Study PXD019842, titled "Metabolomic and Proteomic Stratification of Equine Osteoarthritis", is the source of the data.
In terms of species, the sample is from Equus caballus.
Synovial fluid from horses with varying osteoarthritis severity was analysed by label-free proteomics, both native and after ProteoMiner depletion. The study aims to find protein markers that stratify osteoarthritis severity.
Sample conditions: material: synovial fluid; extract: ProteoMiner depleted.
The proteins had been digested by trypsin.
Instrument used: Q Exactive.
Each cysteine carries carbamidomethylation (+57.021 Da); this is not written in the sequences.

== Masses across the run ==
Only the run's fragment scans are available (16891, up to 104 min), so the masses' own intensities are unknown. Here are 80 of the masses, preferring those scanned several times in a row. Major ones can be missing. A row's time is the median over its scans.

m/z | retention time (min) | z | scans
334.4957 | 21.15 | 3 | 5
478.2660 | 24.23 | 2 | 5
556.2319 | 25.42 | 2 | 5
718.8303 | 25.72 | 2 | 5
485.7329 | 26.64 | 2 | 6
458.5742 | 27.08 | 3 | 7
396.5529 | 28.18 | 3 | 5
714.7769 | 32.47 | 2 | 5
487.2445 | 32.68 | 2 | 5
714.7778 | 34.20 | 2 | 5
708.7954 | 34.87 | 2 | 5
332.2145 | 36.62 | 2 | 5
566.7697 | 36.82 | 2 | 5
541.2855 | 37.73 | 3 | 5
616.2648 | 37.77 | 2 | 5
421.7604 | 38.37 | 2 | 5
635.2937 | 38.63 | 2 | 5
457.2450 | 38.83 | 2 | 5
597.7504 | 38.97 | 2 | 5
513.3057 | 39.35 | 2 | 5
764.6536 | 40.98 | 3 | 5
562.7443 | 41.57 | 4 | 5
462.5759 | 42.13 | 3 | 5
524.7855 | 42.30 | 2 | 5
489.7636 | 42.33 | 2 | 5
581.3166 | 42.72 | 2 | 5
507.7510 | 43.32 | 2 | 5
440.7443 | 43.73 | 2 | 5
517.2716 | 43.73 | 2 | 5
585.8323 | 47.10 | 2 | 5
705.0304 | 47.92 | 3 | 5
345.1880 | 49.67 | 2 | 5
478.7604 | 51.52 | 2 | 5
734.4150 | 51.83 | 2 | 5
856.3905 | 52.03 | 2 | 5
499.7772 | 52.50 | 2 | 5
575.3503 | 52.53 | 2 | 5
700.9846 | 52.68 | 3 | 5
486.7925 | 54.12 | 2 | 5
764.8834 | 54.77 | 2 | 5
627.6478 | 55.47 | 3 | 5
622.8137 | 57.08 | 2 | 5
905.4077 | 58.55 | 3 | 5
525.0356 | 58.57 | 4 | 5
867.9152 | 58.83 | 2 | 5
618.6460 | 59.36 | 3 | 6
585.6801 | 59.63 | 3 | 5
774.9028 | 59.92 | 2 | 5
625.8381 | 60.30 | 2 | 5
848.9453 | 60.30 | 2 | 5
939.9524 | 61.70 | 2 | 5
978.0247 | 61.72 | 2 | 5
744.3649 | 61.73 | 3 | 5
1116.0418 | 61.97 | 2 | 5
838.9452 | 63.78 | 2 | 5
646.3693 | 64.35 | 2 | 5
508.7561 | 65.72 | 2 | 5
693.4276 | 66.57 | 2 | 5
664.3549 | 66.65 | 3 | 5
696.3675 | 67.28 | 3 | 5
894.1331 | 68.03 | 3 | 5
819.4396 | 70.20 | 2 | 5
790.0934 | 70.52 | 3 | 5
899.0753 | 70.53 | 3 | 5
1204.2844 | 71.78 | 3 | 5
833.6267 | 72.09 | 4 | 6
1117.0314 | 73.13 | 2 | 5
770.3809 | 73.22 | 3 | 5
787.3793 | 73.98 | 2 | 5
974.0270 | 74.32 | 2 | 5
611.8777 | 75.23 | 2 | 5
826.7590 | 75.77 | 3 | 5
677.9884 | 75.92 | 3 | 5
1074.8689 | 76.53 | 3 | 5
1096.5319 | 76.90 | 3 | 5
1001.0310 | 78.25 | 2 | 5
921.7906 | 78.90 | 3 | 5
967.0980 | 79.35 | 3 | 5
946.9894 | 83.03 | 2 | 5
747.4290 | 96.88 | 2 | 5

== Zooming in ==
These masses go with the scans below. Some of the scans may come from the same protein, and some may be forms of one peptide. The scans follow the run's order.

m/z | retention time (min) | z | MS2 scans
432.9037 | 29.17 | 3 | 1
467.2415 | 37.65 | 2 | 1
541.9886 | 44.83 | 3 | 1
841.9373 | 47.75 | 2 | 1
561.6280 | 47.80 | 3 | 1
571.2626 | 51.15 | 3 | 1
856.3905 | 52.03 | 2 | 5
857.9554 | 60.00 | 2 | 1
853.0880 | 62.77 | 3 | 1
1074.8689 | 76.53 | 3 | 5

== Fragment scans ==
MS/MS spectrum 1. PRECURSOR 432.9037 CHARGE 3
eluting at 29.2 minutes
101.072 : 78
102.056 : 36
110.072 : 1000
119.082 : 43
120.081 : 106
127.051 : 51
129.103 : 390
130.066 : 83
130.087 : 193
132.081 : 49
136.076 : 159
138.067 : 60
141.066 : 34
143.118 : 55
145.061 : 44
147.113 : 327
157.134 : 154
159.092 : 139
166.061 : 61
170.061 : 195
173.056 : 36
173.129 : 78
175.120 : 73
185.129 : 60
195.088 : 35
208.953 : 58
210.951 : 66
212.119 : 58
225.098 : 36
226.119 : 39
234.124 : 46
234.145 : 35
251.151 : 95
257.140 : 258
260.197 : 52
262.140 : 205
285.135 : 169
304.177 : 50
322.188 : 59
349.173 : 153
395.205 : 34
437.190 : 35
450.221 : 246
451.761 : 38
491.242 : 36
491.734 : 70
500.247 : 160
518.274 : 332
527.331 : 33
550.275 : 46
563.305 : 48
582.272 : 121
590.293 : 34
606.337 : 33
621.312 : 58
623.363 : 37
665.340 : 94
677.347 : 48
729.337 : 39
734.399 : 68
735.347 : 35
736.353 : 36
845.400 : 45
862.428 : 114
Identified fragments: 101.072 -> imm(Q) | 110.072 -> imm(H) | 129.103 -> y1-H2O+ | 130.087 -> y1-NH3+ | 147.113 -> y1+ | 157.134 -> a2+ | 185.129 -> b2+ | 195.088 -> int. HG | 251.151 -> int. LH | 262.140 -> y2+ | 322.188 -> int. ALH | 349.173 -> y3+ | 395.205 -> y11+++ | 437.190 -> int. HGNQ | 450.221 -> y4+ | 491.242 -> y9-H2O++ | 491.734 -> y9-NH3++ | 500.247 -> y9++ | 563.305 -> y5+ | 606.337 -> b6+ | 734.399 -> b7+ | 845.400 -> y8-NH3+ | 862.428 -> y8+
Sequence: IALHGNQITSDK (0.99)

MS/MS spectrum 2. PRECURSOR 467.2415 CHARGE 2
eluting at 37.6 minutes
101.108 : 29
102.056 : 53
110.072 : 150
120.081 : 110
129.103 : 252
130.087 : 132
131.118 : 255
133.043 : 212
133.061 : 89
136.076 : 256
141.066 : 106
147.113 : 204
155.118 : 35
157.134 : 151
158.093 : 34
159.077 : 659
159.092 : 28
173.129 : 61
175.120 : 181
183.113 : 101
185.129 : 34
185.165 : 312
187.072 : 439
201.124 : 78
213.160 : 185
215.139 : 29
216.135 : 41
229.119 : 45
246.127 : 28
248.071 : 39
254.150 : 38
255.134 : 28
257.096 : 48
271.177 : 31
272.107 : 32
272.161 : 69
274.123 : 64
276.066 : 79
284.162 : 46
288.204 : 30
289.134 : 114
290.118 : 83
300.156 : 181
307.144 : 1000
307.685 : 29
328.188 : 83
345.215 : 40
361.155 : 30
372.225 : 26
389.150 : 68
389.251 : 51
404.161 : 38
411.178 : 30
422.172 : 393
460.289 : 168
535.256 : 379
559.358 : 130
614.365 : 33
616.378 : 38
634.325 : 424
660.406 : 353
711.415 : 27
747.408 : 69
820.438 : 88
Identified fragments: 101.108 -> imm(K) | 129.103 -> y1-H2O+ | 130.087 -> y1-NH3+ | 133.043 -> imm(C(cam)) | 147.113 -> y1+ | 157.134 -> int. AI-CO | 159.077 -> a2+ | 185.129 -> int. AI | 185.165 -> int. IV-CO | 187.072 -> b2+ | 201.124 -> int. LD-CO | 213.160 -> int. IV | 229.119 -> int. LD | 248.071 -> int. DC-CO | 272.161 -> a3+ | 276.066 -> int. DC | 289.134 -> y2-H2O+ | 290.118 -> y2-NH3+ | 300.156 -> b3+ | 307.144 -> y2+ | 328.188 -> int. VLD | 389.150 -> int. LDC | 404.161 -> y3-H2O+ | 422.172 -> y3+ | 535.256 -> y4+ | 634.325 -> y5+ | 747.408 -> y6+
Sequence: DAIVLDCK (0.99)
Apparently also in the isolation window: LCTVATLR/2 at m/z 467.27, with 175.120 -> y1+ | 274.123 -> b2+ | 288.204 -> y2+ | 389.251 -> y3+ | 460.289 -> y4+ | 559.358 -> y5+ | 660.406 -> y6+ | 820.438 -> y7+

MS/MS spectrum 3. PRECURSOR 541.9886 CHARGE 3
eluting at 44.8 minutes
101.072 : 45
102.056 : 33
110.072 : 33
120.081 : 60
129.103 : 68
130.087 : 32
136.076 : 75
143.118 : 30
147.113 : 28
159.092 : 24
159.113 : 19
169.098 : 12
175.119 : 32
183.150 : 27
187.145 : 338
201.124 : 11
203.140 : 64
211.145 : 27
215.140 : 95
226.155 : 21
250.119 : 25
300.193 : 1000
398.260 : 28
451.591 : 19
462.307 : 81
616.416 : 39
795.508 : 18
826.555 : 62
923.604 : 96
Identified fragments: 102.056 -> imm(E) | 129.103 -> y1-H2O+ | 130.087 -> y1-NH3+ | 147.113 -> y1+ | 183.150 -> int. PL-CO | 187.145 -> a2+ | 201.124 -> int. TV | 211.145 -> int. PL | 215.140 -> b2+ | 462.307 -> y8++ | 616.416 -> y5+ | 826.555 -> y7+ | 923.604 -> y8+
Sequence: TLVGSENPPLTVIRK (0.90)

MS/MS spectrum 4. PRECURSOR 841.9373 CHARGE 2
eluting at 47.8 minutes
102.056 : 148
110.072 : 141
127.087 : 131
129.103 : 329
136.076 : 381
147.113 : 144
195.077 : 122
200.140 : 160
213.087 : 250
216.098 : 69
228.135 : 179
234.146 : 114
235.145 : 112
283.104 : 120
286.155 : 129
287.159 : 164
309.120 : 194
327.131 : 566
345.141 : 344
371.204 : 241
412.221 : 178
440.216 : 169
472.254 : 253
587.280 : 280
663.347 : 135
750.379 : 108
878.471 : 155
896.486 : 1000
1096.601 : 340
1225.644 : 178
Identified fragments: 102.056 -> a1+ | 110.072 -> imm(H) | 129.103 -> y1-H2O+ | 147.113 -> y1+ | 200.140 -> int. NL-CO | 213.087 -> b2-H2O+ | 216.098 -> int. TN | 228.135 -> int. NL | 234.146 -> y2+ | 327.131 -> b3-H2O+ | 345.141 -> b3+ | 371.204 -> y3+ | 440.216 -> b4-H2O+ | 472.254 -> y4+ | 587.280 -> y5+ | 663.347 -> int. PLVDTH | 878.471 -> y8-H2O+ | 896.486 -> y8+ | 1225.644 -> y11+
Sequence: ETNLESLPLVDTHSK (0.99)

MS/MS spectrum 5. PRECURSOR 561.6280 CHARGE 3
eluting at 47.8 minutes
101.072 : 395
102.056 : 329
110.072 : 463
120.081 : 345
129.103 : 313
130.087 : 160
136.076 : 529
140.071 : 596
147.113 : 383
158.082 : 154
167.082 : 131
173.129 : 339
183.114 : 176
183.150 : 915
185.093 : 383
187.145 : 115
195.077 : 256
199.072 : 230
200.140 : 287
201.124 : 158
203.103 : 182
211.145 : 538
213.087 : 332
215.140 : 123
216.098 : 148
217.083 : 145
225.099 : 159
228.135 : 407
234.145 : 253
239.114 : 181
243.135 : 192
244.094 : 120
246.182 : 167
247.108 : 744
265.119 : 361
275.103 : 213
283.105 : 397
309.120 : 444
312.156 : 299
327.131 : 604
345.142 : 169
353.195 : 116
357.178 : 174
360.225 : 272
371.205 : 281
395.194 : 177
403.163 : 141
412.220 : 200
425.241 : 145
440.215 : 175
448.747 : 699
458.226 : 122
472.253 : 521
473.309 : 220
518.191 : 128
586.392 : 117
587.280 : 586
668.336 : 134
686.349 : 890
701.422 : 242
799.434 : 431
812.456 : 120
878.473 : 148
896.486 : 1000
Same neutral mass as scan 4, at another charge and at about the same time. The peaks in common include that scan's b3+, y1+, y2+, y3+, y4+, y5+ and y8+.
Identified fragments: 102.056 -> a1+ | 110.072 -> imm(H) | 129.103 -> y1-H2O+ | 130.087 -> y1-NH3+ | 147.113 -> y1+ | 173.129 -> int. SL-CO | 183.114 -> int. SL-H2O | 183.150 -> int. LP-CO | 199.072 -> int. ES-H2O | 200.140 -> int. NL-CO | 201.124 -> int. SL | 203.103 -> a2+ | 211.145 -> int. LP | 213.087 -> b2-H2O+ | 215.140 -> int. LE-CO | 216.098 -> int. TN | 217.083 -> int. ES | 225.099 -> int. HS | 228.135 -> int. NL | 234.145 -> y2+ | 239.114 -> int. TH | 243.135 -> int. LE | 327.131 -> b3-H2O+ | 345.142 -> b3+ | 353.195 -> y3-H2O+ | 357.178 -> int. NLE | 371.205 -> y3+ | 425.241 -> int. PLVD | 440.215 -> b4-H2O+ | 448.747 -> y8++ | 458.226 -> b4+ | 472.253 -> y4+ | 587.280 -> y5+ | 668.336 -> y6-H2O+ | 686.349 -> y6+ | 799.434 -> y7+ | 878.473 -> y8-H2O+ | 896.486 -> y8+
Sequence: ETNLESLPLVDTHSK (0.99)
Apparently also in the isolation window: EYQDLLNVK/2 at m/z 561.30, with 246.182 -> y2+ | 360.225 -> y3+ | 473.309 -> y4+ | 586.392 -> y5+ | 701.422 -> y6+

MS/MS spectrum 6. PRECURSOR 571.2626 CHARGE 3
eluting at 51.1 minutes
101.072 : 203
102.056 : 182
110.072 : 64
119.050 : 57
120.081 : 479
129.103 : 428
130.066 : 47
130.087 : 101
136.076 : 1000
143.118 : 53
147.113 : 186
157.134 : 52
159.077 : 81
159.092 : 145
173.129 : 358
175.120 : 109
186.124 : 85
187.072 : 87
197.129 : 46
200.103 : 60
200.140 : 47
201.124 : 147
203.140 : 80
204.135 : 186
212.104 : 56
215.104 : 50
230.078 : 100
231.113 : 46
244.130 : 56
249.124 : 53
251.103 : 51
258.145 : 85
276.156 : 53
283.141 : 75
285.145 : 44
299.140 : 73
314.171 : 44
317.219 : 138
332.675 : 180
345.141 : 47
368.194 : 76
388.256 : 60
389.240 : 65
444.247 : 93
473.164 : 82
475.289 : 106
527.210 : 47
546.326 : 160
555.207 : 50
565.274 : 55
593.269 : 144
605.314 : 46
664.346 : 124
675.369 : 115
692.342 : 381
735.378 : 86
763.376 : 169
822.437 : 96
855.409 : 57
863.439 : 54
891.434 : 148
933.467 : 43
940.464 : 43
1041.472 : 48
Identified fragments: 102.056 -> imm(E) | 129.103 -> y1-H2O+ | 130.066 -> y2-NH3++ | 130.087 -> y1-NH3+ | 136.076 -> imm(Y) | 147.113 -> y1+ | 230.078 -> b2+ | 258.145 -> y2-H2O+ | 276.156 -> y2+ | 389.240 -> y3+ | 473.164 -> b4+ | 555.207 -> b5-NH3+ | 605.314 -> y5+ | 692.342 -> y6+ | 855.409 -> y7+ | 1041.472 -> y9+
Sequence: DNENVVGEYSSELEK (0.99)

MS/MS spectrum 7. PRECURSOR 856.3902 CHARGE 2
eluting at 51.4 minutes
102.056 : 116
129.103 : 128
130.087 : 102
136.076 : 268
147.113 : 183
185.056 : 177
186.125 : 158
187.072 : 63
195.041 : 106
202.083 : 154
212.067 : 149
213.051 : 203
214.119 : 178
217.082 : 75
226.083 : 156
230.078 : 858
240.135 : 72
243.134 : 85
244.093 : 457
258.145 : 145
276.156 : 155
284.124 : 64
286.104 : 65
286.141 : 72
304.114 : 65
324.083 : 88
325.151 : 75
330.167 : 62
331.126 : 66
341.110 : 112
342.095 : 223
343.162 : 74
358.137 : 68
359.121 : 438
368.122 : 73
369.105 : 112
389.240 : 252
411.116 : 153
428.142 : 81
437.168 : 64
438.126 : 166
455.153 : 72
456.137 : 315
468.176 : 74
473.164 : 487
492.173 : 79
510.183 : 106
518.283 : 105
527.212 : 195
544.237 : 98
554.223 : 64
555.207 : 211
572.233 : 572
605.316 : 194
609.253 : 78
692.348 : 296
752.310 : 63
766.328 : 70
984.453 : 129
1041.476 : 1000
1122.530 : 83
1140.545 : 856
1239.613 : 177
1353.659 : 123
Same neutral mass as scan 6, in a different charge state and at about the same time. Shared peaks include scan 6's b2+, b4+, y1+, y2+, y3+, y5+, y6+ and y9+.
Identified fragments: 102.056 -> imm(E) | 129.103 -> y1-H2O+ | 130.087 -> y1-NH3+ | 136.076 -> imm(Y) | 147.113 -> y1+ | 186.125 -> int. NV-CO | 187.072 -> int. GE | 202.083 -> a2+ | 212.067 -> b2-H2O+ | 213.051 -> b2-NH3+ | 214.119 -> int. NV | 217.082 -> int. SE | 226.083 -> int. NE-H2O | 230.078 -> b2+ | 243.134 -> int. EL | 244.093 -> int. NE | 258.145 -> y2-H2O+ | 276.156 -> y2+ | 286.104 -> int. SSE-H2O | 286.141 -> int. VGE | 304.114 -> int. SSE | 325.151 -> int. ENV-H2O | 330.167 -> int. SEL | 331.126 -> a3+ | 341.110 -> b3-H2O+ | 342.095 -> b3-NH3+ | 343.162 -> int. ENV | 358.137 -> int. NEN | 359.121 -> b3+ | 389.240 -> y3+ | 437.168 -> int. GEYS | 455.153 -> b4-H2O+ | 456.137 -> b4-NH3+ | 473.164 -> b4+ | 518.283 -> y4+ | 544.237 -> a5+ | 554.223 -> b5-H2O+ | 555.207 -> b5-NH3+ | 572.233 -> b5+ | 605.316 -> y5+ | 692.348 -> y6+ | 984.453 -> y8+ | 1041.476 -> y9+ | 1122.530 -> y10-H2O+ | 1140.545 -> y10+ | 1239.613 -> y11+ | 1353.659 -> y12+
Sequence: DNENVVGEYSSELEK (0.99)

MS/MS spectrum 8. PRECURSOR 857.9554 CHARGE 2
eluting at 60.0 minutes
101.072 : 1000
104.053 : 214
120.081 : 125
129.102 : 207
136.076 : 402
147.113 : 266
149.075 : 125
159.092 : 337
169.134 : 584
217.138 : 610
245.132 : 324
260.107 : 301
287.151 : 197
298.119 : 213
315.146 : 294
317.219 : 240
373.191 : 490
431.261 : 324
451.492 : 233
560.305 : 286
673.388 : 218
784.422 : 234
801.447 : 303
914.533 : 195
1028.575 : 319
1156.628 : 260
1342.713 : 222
Identified fragments: 101.072 -> imm(Q) | 104.053 -> imm(M) | 129.102 -> y1-H2O+ | 147.113 -> y1+ | 159.092 -> imm(W) | 217.138 -> a2+ | 245.132 -> b2+ | 260.107 -> int. MQ | 287.151 -> int. QW-CO | 315.146 -> int. QW | 317.219 -> y3+ | 373.191 -> b3+ | 431.261 -> y4+ | 560.305 -> y5+ | 673.388 -> y6+ | 784.422 -> y7-NH3+ | 801.447 -> y7+ | 914.533 -> y8+ | 1028.575 -> y9+ | 1156.628 -> y10+ | 1342.713 -> y11+
Sequence: IMQWQNIQLENGLK (0.99)

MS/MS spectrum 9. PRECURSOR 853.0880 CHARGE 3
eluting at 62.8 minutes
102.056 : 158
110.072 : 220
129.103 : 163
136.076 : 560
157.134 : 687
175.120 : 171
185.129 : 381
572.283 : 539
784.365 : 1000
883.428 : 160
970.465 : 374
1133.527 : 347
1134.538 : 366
Identified fragments: 102.056 -> imm(E) | 110.072 -> imm(H) | 136.076 -> imm(Y) | 157.134 -> a2+ | 175.120 -> y1+ | 185.129 -> b2+ | 572.283 -> y4+ | 784.365 -> y6+ | 883.428 -> y7+ | 970.465 -> y8+ | 1133.527 -> y9+ | 1134.538 -> y9+ isotope
Sequence: ALEQLYLEHNNVYSVPDSYFR (0.90)

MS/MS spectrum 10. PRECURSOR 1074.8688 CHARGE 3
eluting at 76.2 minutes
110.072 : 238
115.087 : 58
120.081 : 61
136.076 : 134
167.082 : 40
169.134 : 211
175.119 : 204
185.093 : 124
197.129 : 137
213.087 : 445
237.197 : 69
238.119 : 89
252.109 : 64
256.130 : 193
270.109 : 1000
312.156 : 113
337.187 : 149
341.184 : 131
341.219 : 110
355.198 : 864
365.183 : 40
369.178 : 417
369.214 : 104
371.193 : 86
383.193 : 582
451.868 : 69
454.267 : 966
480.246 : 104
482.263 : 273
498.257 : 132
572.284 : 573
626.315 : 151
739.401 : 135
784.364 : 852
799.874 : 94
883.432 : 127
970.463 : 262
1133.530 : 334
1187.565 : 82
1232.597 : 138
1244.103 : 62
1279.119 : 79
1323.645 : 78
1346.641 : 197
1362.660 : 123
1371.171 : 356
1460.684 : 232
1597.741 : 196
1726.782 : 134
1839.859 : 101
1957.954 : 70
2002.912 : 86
Relative to scan 9, the neutral mass is about 665.34 Da heavier. Recurring here: that scan's y1+, y4+, y6+, y7+, y8+ and y9+.
Identified fragments: 110.072 -> imm(H) | 120.081 -> imm(F) | 136.076 -> imm(Y) | 167.082 -> int. PS-H2O | 169.134 -> a2+ | 175.119 -> y1+ | 185.093 -> int. PS | 197.129 -> b2+ | 213.087 -> int. PD | 238.119 -> int. PSA-H2O | 252.109 -> int. HN | 256.130 -> int. PSA | 270.109 -> int. PDG | 312.156 -> b3+ | 341.184 -> a4+ | 355.198 -> int. GLPS | 369.178 -> b4+ | 369.214 -> int. LPSA | 371.193 -> int. LEQ | 383.193 -> int. PDGL | 454.267 -> a5+ | 480.246 -> int. PDGLP | 482.263 -> b5+ | 498.257 -> int. PSALE | 572.284 -> y4+ | 626.315 -> int. PSALEQ | 784.364 -> y6+ | 883.432 -> y7+ | 970.463 -> y8+ | 1133.530 -> y9+ | 1232.597 -> y10+ | 1279.119 -> y21++ | 1346.641 -> y11+ | 1362.660 -> y23-NH3++ | 1371.171 -> y23++ | 1460.684 -> y12+ | 1597.741 -> y13+ | 1726.782 -> y14+ | 1839.859 -> y15+
Sequence: VPDGLPSALEQLYLEHNNVYSVPDSYFR (0.99)

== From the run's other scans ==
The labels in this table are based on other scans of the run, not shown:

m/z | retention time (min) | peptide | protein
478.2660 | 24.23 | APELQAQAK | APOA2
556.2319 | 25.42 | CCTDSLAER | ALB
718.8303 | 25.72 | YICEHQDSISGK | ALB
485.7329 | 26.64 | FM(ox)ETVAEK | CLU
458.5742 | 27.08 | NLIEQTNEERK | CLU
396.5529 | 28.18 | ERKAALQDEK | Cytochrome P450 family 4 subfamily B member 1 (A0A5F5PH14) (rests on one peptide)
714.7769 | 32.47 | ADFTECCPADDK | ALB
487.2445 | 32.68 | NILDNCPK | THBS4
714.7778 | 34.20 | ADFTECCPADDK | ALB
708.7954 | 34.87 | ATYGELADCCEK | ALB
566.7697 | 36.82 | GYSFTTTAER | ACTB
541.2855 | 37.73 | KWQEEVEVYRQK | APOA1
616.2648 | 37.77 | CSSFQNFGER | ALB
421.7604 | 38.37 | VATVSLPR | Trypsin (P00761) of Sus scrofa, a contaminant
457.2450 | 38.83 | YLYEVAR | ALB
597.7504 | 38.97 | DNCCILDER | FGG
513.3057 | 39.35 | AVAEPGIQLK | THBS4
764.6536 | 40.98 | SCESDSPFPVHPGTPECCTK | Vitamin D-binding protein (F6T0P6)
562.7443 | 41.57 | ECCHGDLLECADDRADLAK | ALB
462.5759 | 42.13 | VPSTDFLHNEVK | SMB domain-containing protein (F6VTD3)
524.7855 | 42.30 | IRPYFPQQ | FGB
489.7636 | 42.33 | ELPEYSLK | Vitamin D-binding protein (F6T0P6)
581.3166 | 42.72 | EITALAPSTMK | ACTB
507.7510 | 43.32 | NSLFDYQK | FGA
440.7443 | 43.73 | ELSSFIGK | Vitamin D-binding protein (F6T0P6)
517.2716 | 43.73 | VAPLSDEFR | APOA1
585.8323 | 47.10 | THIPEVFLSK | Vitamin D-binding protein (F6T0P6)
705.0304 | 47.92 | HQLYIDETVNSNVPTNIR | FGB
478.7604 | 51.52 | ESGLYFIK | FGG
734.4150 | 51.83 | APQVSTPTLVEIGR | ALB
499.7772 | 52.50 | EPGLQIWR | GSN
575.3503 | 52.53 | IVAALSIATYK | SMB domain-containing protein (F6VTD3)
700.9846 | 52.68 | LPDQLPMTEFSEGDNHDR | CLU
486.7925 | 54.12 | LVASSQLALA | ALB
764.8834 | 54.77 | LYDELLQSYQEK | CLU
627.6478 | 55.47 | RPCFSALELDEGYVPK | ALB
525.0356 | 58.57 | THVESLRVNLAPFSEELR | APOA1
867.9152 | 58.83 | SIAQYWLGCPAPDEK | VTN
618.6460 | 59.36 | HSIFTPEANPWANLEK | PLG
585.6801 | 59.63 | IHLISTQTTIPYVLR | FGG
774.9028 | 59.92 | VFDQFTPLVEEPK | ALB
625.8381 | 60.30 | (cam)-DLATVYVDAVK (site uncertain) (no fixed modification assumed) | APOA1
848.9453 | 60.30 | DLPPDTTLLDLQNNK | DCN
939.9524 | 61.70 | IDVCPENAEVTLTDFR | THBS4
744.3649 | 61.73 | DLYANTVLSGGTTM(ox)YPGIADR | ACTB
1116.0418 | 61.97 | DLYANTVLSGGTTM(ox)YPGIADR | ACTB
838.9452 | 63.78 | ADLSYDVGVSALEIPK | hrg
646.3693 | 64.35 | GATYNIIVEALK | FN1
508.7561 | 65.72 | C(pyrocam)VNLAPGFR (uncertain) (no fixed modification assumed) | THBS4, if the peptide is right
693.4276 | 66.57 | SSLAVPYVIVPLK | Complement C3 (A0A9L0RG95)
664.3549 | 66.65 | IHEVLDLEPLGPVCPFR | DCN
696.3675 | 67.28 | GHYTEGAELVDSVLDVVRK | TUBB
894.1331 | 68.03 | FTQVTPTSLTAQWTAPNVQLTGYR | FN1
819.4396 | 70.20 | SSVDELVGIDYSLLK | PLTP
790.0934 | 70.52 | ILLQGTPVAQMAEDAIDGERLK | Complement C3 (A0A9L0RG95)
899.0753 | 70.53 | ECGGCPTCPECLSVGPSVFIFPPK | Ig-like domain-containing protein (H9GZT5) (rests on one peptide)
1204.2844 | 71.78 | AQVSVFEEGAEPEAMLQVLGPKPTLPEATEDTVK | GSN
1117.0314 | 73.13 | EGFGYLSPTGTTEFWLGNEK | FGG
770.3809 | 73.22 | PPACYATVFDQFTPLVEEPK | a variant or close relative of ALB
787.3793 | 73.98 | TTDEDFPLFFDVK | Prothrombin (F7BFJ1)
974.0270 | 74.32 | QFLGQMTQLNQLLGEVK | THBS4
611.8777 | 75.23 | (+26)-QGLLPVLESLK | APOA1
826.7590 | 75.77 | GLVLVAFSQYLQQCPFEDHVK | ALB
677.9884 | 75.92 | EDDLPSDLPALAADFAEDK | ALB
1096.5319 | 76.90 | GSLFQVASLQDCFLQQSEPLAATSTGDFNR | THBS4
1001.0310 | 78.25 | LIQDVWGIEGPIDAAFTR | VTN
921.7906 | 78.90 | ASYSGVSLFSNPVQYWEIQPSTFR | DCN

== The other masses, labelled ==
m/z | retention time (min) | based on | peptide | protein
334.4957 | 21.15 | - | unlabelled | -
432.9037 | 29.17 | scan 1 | IALHGNQITSDK | FMOD
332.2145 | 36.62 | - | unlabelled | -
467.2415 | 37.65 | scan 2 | DAIVLDCK | C4BPA
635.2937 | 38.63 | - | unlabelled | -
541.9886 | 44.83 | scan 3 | TLVGSENPPLTVIRK | IQGAP2
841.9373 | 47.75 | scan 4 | ETNLESLPLVDTHSK | VIM
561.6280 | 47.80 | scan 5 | ETNLESLPLVDTHSK | VIM
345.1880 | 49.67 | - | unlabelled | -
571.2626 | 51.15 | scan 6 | DNENVVGEYSSELEK | FGB
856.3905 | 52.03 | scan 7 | DNENVVGEYSSELEK | FGB
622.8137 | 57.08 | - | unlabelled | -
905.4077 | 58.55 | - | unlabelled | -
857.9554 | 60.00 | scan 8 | IMQWQNIQLENGLK | A2M
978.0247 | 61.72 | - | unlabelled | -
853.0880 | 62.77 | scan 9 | ALEQLYLEHNNVYSVPDSYFR | FMOD
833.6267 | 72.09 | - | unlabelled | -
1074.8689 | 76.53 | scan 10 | VPDGLPSALEQLYLEHNNVYSVPDSYFR | FMOD
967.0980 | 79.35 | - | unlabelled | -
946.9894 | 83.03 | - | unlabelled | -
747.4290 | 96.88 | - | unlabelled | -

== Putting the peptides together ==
- Scans 1, 9 and 10: 3 peptides of Fibromodulin (FMOD, A2Q126). These scans cover residues 134-145 and 238-265 of its 376 residues.